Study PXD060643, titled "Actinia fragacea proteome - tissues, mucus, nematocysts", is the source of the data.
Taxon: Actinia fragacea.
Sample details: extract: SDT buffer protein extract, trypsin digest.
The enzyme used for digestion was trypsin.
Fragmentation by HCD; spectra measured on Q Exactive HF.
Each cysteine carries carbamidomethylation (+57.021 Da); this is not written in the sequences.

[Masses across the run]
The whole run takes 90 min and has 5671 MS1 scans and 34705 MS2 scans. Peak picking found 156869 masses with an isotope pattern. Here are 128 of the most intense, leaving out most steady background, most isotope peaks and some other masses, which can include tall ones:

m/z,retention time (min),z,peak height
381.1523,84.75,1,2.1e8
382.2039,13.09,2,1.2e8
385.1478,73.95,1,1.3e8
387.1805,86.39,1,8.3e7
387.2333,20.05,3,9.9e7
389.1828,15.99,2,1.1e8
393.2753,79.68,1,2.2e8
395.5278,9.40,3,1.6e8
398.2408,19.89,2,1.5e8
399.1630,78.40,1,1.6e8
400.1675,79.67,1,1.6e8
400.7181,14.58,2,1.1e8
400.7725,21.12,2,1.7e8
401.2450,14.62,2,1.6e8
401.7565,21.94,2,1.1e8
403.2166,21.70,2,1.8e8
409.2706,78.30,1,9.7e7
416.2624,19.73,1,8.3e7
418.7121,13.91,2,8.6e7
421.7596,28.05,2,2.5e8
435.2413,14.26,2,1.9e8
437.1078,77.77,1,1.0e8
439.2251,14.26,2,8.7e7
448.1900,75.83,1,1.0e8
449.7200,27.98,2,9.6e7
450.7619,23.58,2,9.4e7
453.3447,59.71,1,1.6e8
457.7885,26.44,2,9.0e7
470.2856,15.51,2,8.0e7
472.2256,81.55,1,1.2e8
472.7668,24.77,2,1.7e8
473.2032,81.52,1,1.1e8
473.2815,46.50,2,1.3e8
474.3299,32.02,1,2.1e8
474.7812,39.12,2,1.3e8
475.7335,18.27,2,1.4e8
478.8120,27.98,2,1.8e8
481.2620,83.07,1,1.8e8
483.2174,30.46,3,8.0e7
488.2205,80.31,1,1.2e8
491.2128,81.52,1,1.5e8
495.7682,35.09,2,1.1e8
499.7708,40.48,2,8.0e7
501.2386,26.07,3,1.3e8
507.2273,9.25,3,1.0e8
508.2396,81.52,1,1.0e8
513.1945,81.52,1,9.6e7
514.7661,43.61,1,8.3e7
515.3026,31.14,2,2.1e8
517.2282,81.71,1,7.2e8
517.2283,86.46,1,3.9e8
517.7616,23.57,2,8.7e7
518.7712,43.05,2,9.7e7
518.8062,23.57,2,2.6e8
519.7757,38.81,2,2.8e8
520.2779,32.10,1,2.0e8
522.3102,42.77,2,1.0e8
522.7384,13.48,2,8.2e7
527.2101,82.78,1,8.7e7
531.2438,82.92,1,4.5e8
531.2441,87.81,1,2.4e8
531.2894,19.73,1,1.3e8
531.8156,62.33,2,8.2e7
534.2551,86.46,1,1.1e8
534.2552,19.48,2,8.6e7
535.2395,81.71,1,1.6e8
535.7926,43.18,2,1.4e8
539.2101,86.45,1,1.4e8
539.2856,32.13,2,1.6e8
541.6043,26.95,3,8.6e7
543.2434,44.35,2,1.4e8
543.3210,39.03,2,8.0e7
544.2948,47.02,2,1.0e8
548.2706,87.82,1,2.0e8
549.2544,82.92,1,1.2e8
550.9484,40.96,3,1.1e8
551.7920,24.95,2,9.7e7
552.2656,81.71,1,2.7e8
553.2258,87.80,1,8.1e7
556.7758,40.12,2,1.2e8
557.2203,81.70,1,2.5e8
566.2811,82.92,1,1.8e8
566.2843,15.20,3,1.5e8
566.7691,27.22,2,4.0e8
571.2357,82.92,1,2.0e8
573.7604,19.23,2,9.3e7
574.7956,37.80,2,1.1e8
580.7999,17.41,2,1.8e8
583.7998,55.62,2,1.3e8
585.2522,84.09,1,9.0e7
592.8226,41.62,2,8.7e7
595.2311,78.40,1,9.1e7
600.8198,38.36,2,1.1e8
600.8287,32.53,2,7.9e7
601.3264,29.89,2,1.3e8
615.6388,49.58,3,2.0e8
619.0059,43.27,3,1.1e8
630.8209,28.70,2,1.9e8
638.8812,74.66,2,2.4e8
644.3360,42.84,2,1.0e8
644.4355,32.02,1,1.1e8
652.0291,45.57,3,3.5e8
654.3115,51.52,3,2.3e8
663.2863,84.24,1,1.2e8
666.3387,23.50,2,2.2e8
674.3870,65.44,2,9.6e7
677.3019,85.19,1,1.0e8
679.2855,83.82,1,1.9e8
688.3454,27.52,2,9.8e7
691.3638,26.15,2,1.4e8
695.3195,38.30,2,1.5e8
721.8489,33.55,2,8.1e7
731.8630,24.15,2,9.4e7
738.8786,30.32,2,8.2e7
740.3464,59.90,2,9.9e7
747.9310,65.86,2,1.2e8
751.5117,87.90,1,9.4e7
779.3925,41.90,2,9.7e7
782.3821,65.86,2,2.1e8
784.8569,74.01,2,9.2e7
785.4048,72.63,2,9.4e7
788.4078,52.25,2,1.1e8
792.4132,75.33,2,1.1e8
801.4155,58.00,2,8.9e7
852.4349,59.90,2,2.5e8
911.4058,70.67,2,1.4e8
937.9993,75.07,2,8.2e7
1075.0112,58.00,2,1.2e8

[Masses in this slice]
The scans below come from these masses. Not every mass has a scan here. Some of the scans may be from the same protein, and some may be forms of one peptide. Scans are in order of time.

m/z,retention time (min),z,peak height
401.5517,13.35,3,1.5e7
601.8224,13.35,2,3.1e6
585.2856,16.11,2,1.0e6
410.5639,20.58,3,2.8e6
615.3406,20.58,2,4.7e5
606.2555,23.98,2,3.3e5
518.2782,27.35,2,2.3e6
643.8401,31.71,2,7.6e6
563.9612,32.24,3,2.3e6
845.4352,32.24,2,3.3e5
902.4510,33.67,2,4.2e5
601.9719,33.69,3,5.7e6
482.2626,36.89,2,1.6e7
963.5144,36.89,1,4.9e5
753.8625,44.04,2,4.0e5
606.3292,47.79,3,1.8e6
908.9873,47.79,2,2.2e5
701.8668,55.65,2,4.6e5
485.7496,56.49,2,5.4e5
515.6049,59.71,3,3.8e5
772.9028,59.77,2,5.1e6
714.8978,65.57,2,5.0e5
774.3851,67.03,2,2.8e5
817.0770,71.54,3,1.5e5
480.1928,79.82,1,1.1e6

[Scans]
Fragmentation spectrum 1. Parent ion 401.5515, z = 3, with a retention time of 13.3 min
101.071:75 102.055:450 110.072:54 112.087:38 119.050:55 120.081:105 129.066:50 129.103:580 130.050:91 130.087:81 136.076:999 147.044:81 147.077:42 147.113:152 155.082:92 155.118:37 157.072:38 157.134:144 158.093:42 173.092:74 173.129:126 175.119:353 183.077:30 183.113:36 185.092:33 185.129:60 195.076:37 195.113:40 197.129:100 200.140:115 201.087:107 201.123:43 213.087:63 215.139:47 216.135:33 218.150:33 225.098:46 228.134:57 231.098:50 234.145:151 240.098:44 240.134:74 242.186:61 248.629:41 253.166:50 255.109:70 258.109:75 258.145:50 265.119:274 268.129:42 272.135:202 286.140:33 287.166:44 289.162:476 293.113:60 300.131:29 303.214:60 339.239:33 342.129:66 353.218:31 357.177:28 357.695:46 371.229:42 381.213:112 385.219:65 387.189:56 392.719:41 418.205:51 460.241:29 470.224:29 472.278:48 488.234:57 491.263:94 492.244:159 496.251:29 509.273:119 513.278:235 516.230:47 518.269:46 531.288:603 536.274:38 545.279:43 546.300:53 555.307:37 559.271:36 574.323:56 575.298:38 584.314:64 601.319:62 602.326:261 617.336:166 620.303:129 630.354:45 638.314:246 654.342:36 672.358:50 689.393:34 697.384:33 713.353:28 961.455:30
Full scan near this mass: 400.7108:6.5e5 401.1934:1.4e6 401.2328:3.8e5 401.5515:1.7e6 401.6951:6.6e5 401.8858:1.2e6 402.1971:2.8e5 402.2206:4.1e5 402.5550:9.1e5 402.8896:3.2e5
Peptide call: LKETEAEINR
Chance of being right: 0.99
Alternative assignments: none in contention
Fragment matches: y1 175.119 | y2 289.162 | y4 531.288 | y5 602.326 | y8 961.455 | y9 2+ 545.279 | b2 242.186 | b3 371.229 | b4 472.278 | b5 601.319 | b6 672.358 | y1-NH3 158.093 | y2-NH3 272.135 | y3-NH3 385.219 | y4-H2O 513.278 | y5-H2O 584.314 | y6-H2O 713.353 | y9-H2O 2+ 536.274 | b3-H2O 353.218 | b6-H2O 654.342 | int. EIN 357.177 | int. KETE 488.234 | Imm-E 102.055 | Imm-R-NH3 112.087

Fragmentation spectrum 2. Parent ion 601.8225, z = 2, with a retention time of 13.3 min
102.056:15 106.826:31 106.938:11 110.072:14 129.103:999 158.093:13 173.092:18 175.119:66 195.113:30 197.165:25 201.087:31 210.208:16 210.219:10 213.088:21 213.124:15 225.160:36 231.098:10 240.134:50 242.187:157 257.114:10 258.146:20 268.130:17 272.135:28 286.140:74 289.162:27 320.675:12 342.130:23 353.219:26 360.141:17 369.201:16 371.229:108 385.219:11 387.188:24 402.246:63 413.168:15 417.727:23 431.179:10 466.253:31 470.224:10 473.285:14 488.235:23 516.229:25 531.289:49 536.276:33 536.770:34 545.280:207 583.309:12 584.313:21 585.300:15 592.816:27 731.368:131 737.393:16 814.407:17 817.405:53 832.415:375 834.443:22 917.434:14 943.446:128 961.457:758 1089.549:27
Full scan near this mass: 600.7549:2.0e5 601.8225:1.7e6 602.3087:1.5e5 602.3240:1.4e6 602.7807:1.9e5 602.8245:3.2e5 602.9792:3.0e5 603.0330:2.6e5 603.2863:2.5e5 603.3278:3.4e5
Same neutral mass as scan 1, in a different charge state and at about the same time. Recurring here: scan 1's b2, b3, y1, y2, y4, y8 and y9 2+.
Peptide call: LKETEAEINR
Chance of being right: 0.99
Alternative assignments: none in contention
Fragment matches: y1 175.119 | y2 289.162 | y3 402.246 | y4 531.289 | y6 731.368 | y7 832.415 | y8 961.457 | y9 1089.549 | y9 2+ 545.280 | b2 242.187 | b3 371.229 | y1-NH3 158.093 | y2-NH3 272.135 | y3-NH3 385.219 | y5-H2O 584.313 | y5-NH3 585.300 | y7-H2O 814.407 | y8-H2O 943.446 | y9-H2O 2+ 536.276 | y9-NH3 2+ 536.770 | b2-NH3 225.160 | b3-H2O 353.219 | b5-H2O 583.309 | precursor-H2O 2+ 592.816 | int. EA-CO 173.092 | int. EA 201.087 | int. ET-H2O 213.088 | int. ET 231.098 | int. KE-H2O 240.134 | int. KE 258.146 | int. ETE-H2O 342.130 | int. ETE 360.141 | int. ETEA 431.179 | int. KETE 488.235 | Imm-E 102.056

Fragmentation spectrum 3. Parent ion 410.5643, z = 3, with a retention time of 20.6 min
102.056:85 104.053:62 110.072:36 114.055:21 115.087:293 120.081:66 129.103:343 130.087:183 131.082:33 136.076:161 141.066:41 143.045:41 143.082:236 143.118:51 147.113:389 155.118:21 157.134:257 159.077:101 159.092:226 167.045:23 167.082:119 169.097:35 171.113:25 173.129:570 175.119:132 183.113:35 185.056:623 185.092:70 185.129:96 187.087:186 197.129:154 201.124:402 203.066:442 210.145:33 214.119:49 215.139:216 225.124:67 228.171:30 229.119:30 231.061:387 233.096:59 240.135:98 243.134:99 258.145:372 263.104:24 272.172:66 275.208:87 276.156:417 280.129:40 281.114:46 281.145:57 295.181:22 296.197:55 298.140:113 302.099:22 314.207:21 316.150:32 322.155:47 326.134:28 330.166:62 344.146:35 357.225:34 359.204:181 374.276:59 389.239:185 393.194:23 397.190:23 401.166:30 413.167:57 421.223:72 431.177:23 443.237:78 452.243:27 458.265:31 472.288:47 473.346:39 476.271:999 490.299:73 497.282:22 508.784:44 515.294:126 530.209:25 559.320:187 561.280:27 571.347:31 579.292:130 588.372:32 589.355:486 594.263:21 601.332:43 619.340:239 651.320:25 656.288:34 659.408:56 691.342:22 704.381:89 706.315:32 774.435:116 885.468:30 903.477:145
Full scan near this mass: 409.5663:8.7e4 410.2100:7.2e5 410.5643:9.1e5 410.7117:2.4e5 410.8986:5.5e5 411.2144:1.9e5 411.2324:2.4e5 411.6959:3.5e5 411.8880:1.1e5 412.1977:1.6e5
Peptide call: AAALEDADVVKK
Chance of being right: 0.99
Alternative assignments: none in contention
Fragment matches: y1 147.113 | y2 275.208 | y3 374.276 | y4 473.346 | y5 588.372 | y6 659.408 | y7 774.435 | y8 903.477 | y8 2+ 452.243 | y9 2+ 508.784 | b2 143.082 | b3 214.119 | y1-H2O 129.103 | y1-NH3 130.087 | y5-NH3 571.347 | y8-H2O 885.468 | y8-H2O 2+ 443.237 | a2 115.087 | Imm-E 102.056

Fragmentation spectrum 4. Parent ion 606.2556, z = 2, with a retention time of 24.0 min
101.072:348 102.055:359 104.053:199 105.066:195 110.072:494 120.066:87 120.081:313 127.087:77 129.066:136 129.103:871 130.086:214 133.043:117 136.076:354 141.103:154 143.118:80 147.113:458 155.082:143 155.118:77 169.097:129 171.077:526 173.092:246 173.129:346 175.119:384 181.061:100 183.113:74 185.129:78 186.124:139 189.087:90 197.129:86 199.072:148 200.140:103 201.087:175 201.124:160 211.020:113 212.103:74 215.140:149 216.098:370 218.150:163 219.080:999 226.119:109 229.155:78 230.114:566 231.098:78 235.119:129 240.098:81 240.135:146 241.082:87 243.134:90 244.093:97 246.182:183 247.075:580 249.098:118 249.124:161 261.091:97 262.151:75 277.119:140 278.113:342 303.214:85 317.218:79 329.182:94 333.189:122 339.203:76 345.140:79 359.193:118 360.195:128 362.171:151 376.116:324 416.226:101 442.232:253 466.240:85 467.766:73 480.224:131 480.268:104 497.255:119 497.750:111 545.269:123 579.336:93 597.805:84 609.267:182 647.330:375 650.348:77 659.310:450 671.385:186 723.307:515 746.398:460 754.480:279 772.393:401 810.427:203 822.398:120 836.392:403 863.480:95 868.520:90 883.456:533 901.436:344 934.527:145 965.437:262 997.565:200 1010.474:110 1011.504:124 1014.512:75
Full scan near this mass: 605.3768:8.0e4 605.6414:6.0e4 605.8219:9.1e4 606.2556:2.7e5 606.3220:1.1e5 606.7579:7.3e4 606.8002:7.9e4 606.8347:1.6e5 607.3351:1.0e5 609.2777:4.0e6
Peptide call: DMELNEM(+15.99)SAR
Chance of being right: 0.99
Alternative assignments: none in contention
Fragment matches: y1 175.119 | y3 333.189 | y4 480.224 | y5 609.267 | y6 723.307 | y7 836.392 | y8 965.437 | b2 247.075 | b3 376.116 | y4-CH4SO 416.226 | y5-CH4SO 545.269 | y6-CH4SO 659.310 | y7-CH4SO 772.393 | y8-CH4SO 901.436 | a2 219.080 | Imm-E 102.055 | Imm-M 104.053

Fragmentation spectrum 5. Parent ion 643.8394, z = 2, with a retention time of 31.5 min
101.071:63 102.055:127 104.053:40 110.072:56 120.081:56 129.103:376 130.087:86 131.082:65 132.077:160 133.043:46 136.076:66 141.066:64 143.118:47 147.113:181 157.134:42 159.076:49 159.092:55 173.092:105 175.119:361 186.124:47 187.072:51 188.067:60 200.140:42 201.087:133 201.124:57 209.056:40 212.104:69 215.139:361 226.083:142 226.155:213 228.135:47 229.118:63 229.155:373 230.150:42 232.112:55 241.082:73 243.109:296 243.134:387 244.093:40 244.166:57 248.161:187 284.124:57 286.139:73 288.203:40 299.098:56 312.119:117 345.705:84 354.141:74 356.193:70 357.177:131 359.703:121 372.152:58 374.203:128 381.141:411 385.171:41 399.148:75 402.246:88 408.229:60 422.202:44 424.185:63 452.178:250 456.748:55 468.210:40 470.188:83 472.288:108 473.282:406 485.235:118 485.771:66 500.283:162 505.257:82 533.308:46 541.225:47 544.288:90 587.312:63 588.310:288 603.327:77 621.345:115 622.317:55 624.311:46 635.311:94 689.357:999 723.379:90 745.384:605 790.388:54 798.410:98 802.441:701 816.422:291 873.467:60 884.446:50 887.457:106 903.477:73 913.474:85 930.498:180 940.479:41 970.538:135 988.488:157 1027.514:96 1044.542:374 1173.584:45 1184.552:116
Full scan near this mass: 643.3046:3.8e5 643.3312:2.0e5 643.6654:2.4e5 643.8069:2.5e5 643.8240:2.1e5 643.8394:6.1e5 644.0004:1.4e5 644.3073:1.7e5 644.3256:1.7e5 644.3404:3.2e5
Peptide call: LENQLTDANIR
Chance of being right: 0.99
Alternative assignments: none in contention
Fragment matches: y1 175.119 | y2 288.203 | y3 402.246 | y4 473.282 | y5 588.310 | y6 689.357 | y7 802.441 | y8 930.498 | y9 1044.542 | y10 1173.584 | b2 243.134 | b3 357.177 | b4 485.235 | y8-NH3 913.474 | y8-H2O 2+ 456.748 | y9-NH3 1027.514 | b4-NH3 468.210 | a2 215.139 | int. ENQ-H2O 354.141 | int. NQL 356.193 | int. ENQ 372.152 | Imm-Q 101.071 | Imm-E 102.055

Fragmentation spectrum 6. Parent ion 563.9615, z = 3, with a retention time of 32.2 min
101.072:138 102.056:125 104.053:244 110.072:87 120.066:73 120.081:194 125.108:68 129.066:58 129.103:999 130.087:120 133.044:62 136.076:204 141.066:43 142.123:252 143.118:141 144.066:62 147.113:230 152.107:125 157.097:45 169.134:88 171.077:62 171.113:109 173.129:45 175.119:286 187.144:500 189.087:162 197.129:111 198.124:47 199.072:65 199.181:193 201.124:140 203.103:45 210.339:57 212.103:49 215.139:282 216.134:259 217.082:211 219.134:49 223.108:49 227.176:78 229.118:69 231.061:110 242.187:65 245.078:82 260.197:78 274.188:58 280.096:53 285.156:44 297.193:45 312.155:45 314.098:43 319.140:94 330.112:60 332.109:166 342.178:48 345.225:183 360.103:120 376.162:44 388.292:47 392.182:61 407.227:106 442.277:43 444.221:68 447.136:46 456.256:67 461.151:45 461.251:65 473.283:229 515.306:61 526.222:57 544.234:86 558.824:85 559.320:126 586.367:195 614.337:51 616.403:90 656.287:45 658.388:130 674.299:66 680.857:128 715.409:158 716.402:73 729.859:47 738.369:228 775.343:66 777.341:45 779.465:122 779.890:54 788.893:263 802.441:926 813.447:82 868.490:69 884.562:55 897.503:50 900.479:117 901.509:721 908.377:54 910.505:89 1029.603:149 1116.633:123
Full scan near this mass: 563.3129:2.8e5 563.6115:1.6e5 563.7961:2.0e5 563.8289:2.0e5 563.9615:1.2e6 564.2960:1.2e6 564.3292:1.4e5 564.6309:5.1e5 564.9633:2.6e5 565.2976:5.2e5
Peptide call: LTDDESKVSELQAVR
Chance of being right: 0.99
Alternative assignments: none in contention
Fragment matches: y1 175.119 | y2 274.188 | y3 345.225 | y4 473.283 | y5 586.367 | y6 715.409 | y7 802.441 | y8 901.509 | y9 1029.603 | y9 2+ 515.306 | y10 1116.633 | y10 2+ 558.824 | y12 2+ 680.857 | y13 2+ 738.369 | y14 2+ 788.893 | b2 215.139 | y4-NH3 456.256 | y11-H2O 2+ 614.337 | y13-NH3 2+ 729.859 | y14-H2O 2+ 779.890 | b2-H2O 197.129 | b3-H2O 312.155 | a2 187.144 | int. TDD-H2O 314.098 | int. TDD 332.109 | int. DDE 360.103 | int. DDES 447.136 | int. TDDE 461.151 | Imm-Q 101.072 | Imm-E 102.056

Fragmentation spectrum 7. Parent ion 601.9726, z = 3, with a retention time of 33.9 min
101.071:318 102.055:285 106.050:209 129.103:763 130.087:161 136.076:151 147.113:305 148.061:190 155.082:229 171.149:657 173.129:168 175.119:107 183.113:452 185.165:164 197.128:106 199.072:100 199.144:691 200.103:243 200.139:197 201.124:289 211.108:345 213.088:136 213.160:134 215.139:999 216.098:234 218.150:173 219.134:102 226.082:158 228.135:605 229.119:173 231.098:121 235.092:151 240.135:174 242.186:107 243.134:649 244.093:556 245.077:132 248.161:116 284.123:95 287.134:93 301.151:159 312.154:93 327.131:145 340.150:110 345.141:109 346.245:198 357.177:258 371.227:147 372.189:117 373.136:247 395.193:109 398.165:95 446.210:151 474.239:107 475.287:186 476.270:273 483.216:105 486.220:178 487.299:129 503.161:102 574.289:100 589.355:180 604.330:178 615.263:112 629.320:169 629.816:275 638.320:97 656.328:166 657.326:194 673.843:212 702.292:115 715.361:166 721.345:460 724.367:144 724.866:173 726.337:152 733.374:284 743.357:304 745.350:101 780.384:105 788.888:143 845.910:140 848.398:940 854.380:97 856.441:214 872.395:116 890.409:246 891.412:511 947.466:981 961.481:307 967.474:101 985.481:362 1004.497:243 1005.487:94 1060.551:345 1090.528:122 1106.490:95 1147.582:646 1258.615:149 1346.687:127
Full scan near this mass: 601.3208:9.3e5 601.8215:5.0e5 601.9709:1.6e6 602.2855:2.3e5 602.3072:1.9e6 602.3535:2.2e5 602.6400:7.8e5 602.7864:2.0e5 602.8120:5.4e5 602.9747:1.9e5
Peptide call: LNETAQSLVDEEEKAK
Chance of being right: 0.99
Alternative assignments: none in contention
Fragment matches: y1 147.113 | y2 218.150 | y3 346.245 | y4 475.287 | y5 604.330 | y6 733.374 | y7 848.398 | y8 947.466 | y8 2+ 474.239 | y9 1060.551 | y10 1147.582 | y10 2+ 574.289 | y11 2+ 638.320 | y12 1346.687 | y12 2+ 673.843 | y13 2+ 724.367 | y14 2+ 788.888 | y15 2+ 845.910 | b2 228.135 | b3 357.177 | b6 657.326 | y1-H2O 129.103 | y1-NH3 130.087 | y2-NH3 201.124 | y6-H2O 715.361 | y11-NH3 1258.615 | y11-H2O 2+ 629.320 | y11-NH3 2+ 629.816 | b2-NH3 211.108 | b3-NH3 340.150 | b7-H2O 726.337 | a2 200.139 | int. AQS 287.134 | int. TAQ 301.151 | int. NET-H2O 327.131 | int. NET 345.141 | int. DEEE 503.161 | Imm-Q 101.071 | Imm-E 102.055 | y13 2+ M+1 724.866

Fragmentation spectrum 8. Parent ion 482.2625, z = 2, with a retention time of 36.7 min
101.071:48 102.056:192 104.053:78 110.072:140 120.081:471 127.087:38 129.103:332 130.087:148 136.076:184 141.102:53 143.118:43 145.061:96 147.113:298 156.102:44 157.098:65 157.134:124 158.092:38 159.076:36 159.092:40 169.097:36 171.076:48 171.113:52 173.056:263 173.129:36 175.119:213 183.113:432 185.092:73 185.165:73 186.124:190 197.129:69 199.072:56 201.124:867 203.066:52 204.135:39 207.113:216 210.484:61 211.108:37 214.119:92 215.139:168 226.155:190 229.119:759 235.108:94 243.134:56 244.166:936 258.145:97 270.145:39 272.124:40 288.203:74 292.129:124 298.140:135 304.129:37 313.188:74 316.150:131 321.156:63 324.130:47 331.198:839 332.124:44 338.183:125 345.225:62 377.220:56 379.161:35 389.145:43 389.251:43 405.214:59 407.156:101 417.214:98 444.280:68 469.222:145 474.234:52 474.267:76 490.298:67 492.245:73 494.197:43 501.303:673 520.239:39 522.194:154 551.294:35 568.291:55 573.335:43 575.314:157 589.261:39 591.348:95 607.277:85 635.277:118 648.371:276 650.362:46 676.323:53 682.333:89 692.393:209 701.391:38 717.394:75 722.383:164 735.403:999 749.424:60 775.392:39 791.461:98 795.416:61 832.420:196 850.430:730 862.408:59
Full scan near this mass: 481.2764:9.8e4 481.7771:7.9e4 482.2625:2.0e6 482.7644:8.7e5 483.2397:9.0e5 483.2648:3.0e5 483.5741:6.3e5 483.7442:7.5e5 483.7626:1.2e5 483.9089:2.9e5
Peptide call: LDSFGISPK
Chance of being right: 0.99
Alternative assignments: none in contention
Fragment matches: y1 147.113 | y2 244.166 | y3 331.198 | y4 444.280 | y5 501.303 | y6 648.371 | y7 735.403 | y8 850.430 | b2 229.119 | b3 316.150 | b5 520.239 | y1-H2O 129.103 | y1-NH3 130.087 | y2-H2O 226.155 | y3-H2O 313.188 | y7-H2O 717.394 | y8-H2O 832.420 | b2-H2O 211.108 | b3-H2O 298.140 | a2 201.124 | a5 492.245 | int. GI-CO 143.118 | int. SP-CO 157.098 | int. GI 171.113 | int. SP 185.092 | int. DS 203.066 | int. SF-CO 207.113 | int. SF 235.108 | int. GIS 258.145 | int. SFG 292.129 | int. SFGI 405.214 | int. DSFG 407.156 | Imm-F 120.081

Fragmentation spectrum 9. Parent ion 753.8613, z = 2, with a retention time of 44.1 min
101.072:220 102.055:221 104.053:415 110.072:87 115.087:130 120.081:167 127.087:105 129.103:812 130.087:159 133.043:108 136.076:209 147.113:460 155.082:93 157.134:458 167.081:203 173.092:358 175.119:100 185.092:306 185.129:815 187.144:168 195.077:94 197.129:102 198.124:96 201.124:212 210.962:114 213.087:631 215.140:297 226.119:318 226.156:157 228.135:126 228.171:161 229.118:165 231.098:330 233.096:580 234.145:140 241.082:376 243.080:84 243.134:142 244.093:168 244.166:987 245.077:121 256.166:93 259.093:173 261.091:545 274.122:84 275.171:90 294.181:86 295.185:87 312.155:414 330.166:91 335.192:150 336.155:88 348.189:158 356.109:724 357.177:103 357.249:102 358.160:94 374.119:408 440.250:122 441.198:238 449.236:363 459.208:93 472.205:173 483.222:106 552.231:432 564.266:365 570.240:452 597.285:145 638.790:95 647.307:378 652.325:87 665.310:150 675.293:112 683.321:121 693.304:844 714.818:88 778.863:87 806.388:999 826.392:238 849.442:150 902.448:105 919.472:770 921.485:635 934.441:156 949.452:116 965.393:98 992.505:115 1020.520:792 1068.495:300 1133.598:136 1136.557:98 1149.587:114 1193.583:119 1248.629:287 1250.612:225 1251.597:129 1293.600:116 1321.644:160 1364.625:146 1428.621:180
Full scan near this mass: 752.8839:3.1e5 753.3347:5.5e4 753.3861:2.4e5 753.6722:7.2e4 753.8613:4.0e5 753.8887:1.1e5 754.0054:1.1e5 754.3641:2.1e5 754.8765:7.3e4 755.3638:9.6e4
Peptide call: EEDLTLIEDTNSK
Chance of being right: 0.99
Alternative assignments: none in contention
Fragment matches: y1 147.113 | y2 234.145 | y3 348.189 | y4 449.236 | y5 564.266 | y6 693.304 | y7 806.388 | y8 919.472 | y9 1020.520 | y10 1133.598 | y11 1248.629 | b2 259.093 | b3 374.119 | y1-H2O 129.103 | y1-NH3 130.087 | y6-H2O 675.293 | y8-NH3 902.448 | b2-H2O 241.082 | b3-H2O 356.109 | b5-H2O 570.240 | b6-H2O 683.321 | a1 102.055 | a2 231.098 | int. DLT-H2O 312.155 | int. DLT 330.166 | int. EDL 358.160 | int. EDLT 459.208

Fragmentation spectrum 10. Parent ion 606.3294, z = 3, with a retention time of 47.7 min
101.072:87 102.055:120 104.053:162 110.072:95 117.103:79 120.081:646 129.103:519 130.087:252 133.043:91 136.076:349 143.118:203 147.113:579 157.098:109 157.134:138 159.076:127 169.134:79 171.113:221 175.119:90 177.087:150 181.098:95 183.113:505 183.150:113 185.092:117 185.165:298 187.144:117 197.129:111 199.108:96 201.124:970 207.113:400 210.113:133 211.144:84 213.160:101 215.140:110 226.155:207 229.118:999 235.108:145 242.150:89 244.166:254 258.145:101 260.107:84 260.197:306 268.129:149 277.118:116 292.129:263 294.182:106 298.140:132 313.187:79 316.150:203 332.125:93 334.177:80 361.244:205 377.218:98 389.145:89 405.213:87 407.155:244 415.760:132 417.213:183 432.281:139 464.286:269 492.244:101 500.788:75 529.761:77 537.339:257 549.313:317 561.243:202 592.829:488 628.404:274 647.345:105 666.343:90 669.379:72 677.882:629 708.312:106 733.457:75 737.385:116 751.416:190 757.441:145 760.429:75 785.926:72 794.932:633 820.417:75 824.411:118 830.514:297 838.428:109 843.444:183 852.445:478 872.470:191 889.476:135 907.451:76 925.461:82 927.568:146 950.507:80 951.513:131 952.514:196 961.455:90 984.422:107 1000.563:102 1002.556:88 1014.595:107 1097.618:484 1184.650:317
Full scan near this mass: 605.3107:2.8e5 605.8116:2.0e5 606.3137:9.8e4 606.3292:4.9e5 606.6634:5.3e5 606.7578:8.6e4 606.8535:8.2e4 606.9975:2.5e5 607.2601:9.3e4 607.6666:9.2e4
Against scan 8, the neutral mass is about 853.46 Da heavier. Shared peaks include scan 8's b2, b3 and y1. Moved by the same mass: that scan's y2 to 1097.618 (y10 here), y3 to 1184.650 (y11 here).
Peptide call: LDSFGISPKDEPVATIK
Chance of being right: 0.99
Alternative assignments: none in contention
Fragment matches: y1 147.113 | y2 260.197 | y3 361.244 | y4 432.281 | y6 628.404 | y7 757.441 | y8 872.470 | y9 1000.563 | y9 2+ 500.788 | y10 1097.618 | y10 2+ 549.313 | y11 1184.650 | y11 2+ 592.829 | y13 2+ 677.882 | y14 2+ 751.416 | y15 2+ 794.932 | y16 2+ 852.445 | b2 229.118 | b3 316.150 | y1-H2O 129.103 | y1-NH3 130.087 | y15-H2O 2+ 785.926 | y16-H2O 2+ 843.444 | b3-H2O 298.140 | a2 201.124 | int. GI-CO 143.118 | int. SP-CO 157.098 | int. PV-CO 169.134 | int. GI 171.113 | int. SP 185.092 | int. TI-CO 187.144 | int. PV 197.129 | int. SF-CO 207.113 | int. TI 215.140 | int. PK 226.155 | int. SF 235.108 | int. GIS 258.145 | int. SFG 292.129 | int. SPK 313.187 | int. SFGI 405.213 | int. DSFG 407.155 | int. PKDEPV 666.343 | Imm-E 102.055 | Imm-F 120.081

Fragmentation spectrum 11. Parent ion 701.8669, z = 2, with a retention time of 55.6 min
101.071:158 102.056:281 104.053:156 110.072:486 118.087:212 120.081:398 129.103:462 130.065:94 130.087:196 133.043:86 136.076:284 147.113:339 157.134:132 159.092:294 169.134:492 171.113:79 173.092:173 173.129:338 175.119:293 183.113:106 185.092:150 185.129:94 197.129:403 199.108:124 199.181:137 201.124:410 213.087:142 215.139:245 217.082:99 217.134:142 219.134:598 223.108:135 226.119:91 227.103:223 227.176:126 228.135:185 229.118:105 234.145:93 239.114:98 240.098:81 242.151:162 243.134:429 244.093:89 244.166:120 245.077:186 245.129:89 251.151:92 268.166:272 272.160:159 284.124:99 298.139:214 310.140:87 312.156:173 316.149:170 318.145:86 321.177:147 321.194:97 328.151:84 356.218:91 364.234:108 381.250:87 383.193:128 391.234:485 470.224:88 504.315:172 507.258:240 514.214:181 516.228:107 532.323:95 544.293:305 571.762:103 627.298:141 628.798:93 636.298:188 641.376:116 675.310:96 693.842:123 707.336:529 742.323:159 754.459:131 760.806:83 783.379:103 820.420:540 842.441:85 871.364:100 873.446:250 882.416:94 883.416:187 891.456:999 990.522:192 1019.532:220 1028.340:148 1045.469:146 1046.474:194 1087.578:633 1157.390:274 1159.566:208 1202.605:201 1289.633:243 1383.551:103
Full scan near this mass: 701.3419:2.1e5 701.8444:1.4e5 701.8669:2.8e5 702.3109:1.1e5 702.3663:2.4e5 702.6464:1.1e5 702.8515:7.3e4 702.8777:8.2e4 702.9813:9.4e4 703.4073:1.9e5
Peptide call: ISDPVALAEWSSK
Chance of being right: 0.99
Alternative assignments: none in contention
Fragment matches: y1 147.113 | y2 234.145 | y3 321.177 | y4 507.258 | y5 636.298 | y6 707.336 | y7 820.420 | y8 891.456 | y9 990.522 | y10 1087.578 | y10 2+ 544.293 | y11 1202.605 | y12 1289.633 | b2 201.124 | b3 316.149 | y1-H2O 129.103 | y1-NH3 130.087 | y8-H2O 873.446 | b2-H2O 183.113 | b3-H2O 298.139 | a2 173.129 | int. PVA 268.166 | int. DPV 312.156 | int. PVAL 381.250 | int. DPVA 383.193 | Imm-E 102.056 | Imm-W 159.092

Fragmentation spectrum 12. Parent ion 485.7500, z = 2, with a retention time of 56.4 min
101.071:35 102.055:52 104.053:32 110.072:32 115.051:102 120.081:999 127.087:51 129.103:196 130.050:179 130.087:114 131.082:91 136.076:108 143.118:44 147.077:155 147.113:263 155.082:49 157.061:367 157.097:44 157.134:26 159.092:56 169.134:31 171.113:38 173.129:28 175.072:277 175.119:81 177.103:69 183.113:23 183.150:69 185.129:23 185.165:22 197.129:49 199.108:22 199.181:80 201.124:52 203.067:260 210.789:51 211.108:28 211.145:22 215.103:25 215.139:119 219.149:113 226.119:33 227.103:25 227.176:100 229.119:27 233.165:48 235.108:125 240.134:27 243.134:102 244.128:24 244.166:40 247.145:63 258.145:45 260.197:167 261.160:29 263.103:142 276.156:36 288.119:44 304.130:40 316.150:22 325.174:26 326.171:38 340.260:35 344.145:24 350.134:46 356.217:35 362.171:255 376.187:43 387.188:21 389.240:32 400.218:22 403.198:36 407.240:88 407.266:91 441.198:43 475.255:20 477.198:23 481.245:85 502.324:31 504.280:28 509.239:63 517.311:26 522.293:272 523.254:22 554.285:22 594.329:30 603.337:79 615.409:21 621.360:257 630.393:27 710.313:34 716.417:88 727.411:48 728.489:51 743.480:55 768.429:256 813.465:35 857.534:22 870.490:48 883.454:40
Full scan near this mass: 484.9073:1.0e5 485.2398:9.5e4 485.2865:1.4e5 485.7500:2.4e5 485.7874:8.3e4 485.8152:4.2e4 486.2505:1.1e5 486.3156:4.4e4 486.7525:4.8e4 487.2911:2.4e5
Peptide call: SDFVDFIK
Chance of being right: 0.99
Alternative assignments: none in contention
Fragment matches: y1 147.113 | y2 260.197 | y3 407.266 | y4 522.293 | y5 621.360 | y6 768.429 | y7 883.454 | b2 203.067 | b3 350.134 | y1-H2O 129.103 | y1-NH3 130.087 | y4-H2O 504.280 | a2 175.072 | int. DFV 362.171 | int. DFI 376.187 | int. VDFI 475.255 | int. DFVD 477.198 | int. FVDF 509.239 | Imm-F 120.081

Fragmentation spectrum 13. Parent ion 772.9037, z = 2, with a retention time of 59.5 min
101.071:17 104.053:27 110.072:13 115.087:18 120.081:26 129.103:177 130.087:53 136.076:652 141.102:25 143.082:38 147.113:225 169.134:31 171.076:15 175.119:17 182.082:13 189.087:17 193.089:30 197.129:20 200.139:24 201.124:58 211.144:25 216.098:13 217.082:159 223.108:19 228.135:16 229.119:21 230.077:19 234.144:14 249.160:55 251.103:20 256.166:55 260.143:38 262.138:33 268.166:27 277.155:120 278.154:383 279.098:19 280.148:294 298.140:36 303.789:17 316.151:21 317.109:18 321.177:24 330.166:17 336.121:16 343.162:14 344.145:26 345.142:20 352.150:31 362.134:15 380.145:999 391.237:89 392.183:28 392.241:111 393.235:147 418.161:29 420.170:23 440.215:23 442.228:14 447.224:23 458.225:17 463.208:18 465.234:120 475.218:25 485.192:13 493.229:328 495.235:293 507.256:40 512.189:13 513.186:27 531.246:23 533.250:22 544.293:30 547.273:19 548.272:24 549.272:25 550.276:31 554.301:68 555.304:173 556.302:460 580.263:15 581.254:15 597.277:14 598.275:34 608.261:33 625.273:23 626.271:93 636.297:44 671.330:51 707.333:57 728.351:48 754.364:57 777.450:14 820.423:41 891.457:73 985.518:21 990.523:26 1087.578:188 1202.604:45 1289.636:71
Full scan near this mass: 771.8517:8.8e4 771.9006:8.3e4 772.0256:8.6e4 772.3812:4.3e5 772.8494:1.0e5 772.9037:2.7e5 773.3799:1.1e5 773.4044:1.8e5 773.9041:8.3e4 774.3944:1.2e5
Relative to scan 11, this peptide measures about 142.07 Da heavier. Shared peaks include scan 11's y6, y7, y8, y9, y10, y10 2+, y11 and y12. Shifted by that mass: scan 11's b3 to 458.225 (b5 here).
Peptide call: AAISDPVALAEWSSK
Chance of being right: 0.90
Alternative assignments: none in contention
Fragment matches: y1 147.113 | y2 234.144 | y3 321.177 | y4 507.256 | y5 636.297 | y6 707.333 | y7 820.423 | y8 891.457 | y9 990.523 | y10 1087.578 | y10 2+ 544.293 | y11 1202.604 | y12 1289.636 | b2 143.082 | b3 256.166 | b5 458.225 | y1-H2O 129.103 | y1-NH3 130.087 | b5-H2O 440.215 | a2 115.087

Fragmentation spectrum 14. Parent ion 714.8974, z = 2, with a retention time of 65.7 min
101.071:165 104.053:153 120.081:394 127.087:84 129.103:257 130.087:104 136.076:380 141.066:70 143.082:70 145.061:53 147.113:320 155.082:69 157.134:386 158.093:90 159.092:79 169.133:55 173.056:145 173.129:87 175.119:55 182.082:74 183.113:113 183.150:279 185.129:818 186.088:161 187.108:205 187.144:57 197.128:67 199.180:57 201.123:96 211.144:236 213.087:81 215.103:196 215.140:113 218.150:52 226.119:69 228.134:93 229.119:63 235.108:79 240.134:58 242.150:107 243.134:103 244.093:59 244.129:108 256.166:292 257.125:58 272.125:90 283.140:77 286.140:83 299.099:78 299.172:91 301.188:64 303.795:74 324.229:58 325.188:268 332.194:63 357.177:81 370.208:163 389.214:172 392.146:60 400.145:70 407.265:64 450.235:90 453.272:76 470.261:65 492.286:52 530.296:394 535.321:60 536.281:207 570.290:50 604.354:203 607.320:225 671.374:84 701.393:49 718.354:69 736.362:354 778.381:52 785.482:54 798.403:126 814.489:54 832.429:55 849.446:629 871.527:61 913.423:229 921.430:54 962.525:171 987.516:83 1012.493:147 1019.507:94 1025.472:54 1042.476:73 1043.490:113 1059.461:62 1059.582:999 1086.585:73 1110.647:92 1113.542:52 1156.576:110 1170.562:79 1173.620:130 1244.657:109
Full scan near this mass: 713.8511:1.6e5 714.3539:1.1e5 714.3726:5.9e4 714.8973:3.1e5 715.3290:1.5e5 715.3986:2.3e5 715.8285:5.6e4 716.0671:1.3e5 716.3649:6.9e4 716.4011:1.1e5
Peptide call: LAANPILEAFGNAK
Chance of being right: 0.99
Alternative assignments: none in contention
Fragment matches: y1 147.113 | y2 218.150 | y3 332.194 | y4 389.214 | y5 536.281 | y6 607.320 | y7 736.362 | y8 849.446 | y9 962.525 | y10 1059.582 | y10 2+ 530.296 | y11 1173.620 | y12 1244.657 | b2 185.129 | b3 256.166 | b4 370.208 | y1-H2O 129.103 | y1-NH3 130.087 | y2-NH3 201.123 | y7-H2O 718.354 | b5-NH3 450.235 | a2 157.134 | int. AA 143.082 | int. AN-CO 158.093 | int. PI-CO 183.150 | int. AN 186.088 | int. PI 211.144 | int. LE-CO 215.140 | int. LE 243.134 | int. AAN 257.125 | int. ANP 283.140 | int. PIL 324.229 | int. NPI 325.188 | int. PILE 453.272 | int. PILEAF 671.374 | Imm-F 120.081

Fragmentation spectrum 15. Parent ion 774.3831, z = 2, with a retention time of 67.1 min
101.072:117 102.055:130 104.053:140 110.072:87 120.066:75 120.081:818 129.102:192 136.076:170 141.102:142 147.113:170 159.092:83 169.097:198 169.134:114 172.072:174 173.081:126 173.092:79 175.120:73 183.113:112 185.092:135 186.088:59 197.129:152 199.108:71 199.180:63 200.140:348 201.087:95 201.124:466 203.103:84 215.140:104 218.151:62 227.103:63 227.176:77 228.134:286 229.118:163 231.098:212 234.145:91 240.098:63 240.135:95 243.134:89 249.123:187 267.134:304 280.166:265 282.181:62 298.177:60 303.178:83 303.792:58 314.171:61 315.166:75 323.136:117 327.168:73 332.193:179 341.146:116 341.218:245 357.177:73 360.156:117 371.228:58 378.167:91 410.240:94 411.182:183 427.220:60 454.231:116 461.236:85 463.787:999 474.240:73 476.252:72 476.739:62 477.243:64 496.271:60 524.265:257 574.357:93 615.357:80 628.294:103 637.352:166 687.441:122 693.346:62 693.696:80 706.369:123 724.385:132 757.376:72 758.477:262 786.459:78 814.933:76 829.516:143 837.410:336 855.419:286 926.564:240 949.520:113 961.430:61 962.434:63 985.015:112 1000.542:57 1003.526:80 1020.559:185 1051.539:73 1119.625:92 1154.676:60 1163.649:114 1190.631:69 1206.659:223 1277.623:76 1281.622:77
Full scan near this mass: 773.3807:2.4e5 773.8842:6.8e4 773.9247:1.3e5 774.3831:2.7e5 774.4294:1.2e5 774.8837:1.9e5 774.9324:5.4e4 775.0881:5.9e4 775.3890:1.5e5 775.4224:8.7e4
Peptide call: ICHLLSMPVTEFT
Chance of being right: 0.99
Alternative assignments: none in contention
Fragment matches: y1 120.066 | y2 267.134 | y6 693.346 | b3 411.182 | b4 524.265 | b5 637.352 | b6 724.385 | b7 855.419 | b8 2+ 476.739 | b9 1051.539 | b11 1281.622 | y1-H2O 102.055 | y2-H2O 249.123 | y3-H2O 378.167 | b6-H2O 706.369 | b7-H2O 837.410 | a4 496.271 | int. PVT-H2O 280.166 | int. PVT 298.177 | int. PVTE 427.220 | Imm-M 104.053 | Imm-H 110.072 | Imm-F 120.081 | b8 2+ M+1 477.243

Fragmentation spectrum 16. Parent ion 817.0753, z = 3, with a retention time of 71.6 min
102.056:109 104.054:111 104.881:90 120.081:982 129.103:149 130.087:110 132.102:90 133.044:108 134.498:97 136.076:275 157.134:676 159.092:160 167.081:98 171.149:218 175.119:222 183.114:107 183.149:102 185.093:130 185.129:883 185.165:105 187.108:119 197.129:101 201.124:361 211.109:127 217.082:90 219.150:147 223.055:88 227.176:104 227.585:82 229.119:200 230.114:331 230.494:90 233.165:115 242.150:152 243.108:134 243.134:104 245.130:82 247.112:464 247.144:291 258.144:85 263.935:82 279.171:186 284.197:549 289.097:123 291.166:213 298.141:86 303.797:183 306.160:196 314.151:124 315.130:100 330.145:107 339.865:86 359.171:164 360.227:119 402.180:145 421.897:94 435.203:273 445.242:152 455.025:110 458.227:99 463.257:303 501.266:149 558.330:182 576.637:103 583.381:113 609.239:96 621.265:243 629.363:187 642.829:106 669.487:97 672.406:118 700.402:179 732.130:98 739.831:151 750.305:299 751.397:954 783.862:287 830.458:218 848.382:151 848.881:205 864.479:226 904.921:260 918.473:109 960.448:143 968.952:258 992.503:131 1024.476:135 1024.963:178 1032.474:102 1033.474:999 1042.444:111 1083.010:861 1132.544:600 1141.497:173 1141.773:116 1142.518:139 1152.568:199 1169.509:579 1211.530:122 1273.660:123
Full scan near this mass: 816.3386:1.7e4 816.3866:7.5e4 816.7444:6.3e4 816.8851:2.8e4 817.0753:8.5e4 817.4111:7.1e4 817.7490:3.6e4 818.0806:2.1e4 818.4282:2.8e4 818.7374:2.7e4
Peptide call: AIVVEQLEAEREAFLEADEMR at M+1
Chance of being right: 0.99
Alternative assignments: none in contention
Fragment matches: y1 175.119 | y2 306.160 | y3 435.203 | y5 621.265 | y6 750.305 | y13 2+ 783.862 | y14 2+ 848.382 | y15 2+ 904.921 | y16 2+ 968.952 | y17 2+ 1033.474 | y18 2+ 1083.010 | y19 2+ 1132.544 | b2 185.129 | b3 284.197 | y12-NH3 2+ 739.831 | y16-NH3 2+ 960.448 | y17-H2O 2+ 1024.476 | y17-NH3 2+ 1024.963 | b8-H2O 864.479 | a2 157.134 | int. VE-CO 201.124 | int. VE-H2O 211.109 | int. VE 229.119 | int. QL 242.150 | int. LE 243.134 | Imm-E 102.056 | Imm-M 104.054 | Imm-F 120.081 | y14 2+ M+1 848.881

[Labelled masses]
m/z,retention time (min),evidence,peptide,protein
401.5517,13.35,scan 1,LKETEAEINR,Myosin-10-like (A0A6P8J216)
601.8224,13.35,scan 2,LKETEAEINR,Myosin-10-like (A0A6P8J216)
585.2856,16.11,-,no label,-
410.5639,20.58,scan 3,AAALEDADVVKK,Myosin-10-like (A0A6P8J216)
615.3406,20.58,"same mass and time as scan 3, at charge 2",AAALEDADVVKK,Myosin-10-like (A0A6P8J216)
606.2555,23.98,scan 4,DMELNEM(+15.99)SAR,Myosin-10-like (A0A6P8J216)
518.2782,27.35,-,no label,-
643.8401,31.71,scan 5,LENQLTDANIR,Myosin-10-like (A0A6P8J216)
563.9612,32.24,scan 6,LTDDESKVSELQAVR,Myosin-10-like (A0A6P8J216)
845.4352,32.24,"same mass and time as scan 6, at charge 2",LTDDESKVSELQAVR,Myosin-10-like (A0A6P8J216)
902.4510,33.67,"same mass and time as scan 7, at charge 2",LNETAQSLVDEEEKAK,Myosin-10-like (A0A6P8J216)
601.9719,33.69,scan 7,LNETAQSLVDEEEKAK,Myosin-10-like (A0A6P8J216)
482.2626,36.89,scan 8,LDSFGISPK,Protein disulfide-isomerase (A0A6P8I7L6)
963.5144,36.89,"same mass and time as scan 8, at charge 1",LDSFGISPK,Protein disulfide-isomerase (A0A6P8I7L6)
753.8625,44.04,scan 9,EEDLTLIEDTNSK,Myosin-10-like (A0A6P8J216)
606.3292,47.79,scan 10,LDSFGISPKDEPVATIK,Protein disulfide-isomerase (A0A6P8I7L6)
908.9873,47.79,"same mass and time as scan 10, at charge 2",LDSFGISPKDEPVATIK,Protein disulfide-isomerase (A0A6P8I7L6)
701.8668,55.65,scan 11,ISDPVALAEWSSK,Myosin-10-like (A0A6P8J216)
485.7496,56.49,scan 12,SDFVDFIK,Protein disulfide-isomerase (A0A6P8I7L6)
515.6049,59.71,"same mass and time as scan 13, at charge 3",AAISDPVALAEWSSK,Myosin-10-like (A0A6P8J216)
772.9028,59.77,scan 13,AAISDPVALAEWSSK,Myosin-10-like (A0A6P8J216)
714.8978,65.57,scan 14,LAANPILEAFGNAK,Myosin-10-like (A0A6P8J216)
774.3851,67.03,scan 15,ICHLLSMPVTEFT,Myosin-10-like (A0A6P8J216)
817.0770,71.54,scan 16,AIVVEQLEAEREAFLEADEMR at M+1,Myosin-10-like (A0A6P8J216)
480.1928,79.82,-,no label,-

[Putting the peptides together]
- Scans 1, 2, 3, 4, 5, 6, 7, 9, 11, 13, 14, 15 and 16: 12 peptides of Myosin-10-like (LOC116307794, A0A6P8J216, Actinia tenebrosa). These scans cover residues 13-27, 216-229, 378-390, 878-898, 972-984, 996-1011, 1077-1086, 1245-1270, 1326-1335 and 1372-1383 of its 1961 residues.
- Scans 8, 10 and 12: 3 peptides of Protein disulfide-isomerase (LOC116299976, A0A6P8I7L6, Actinia tenebrosa). These scans cover residues 1093-1109 and 1253-1260 of its 1286 residues.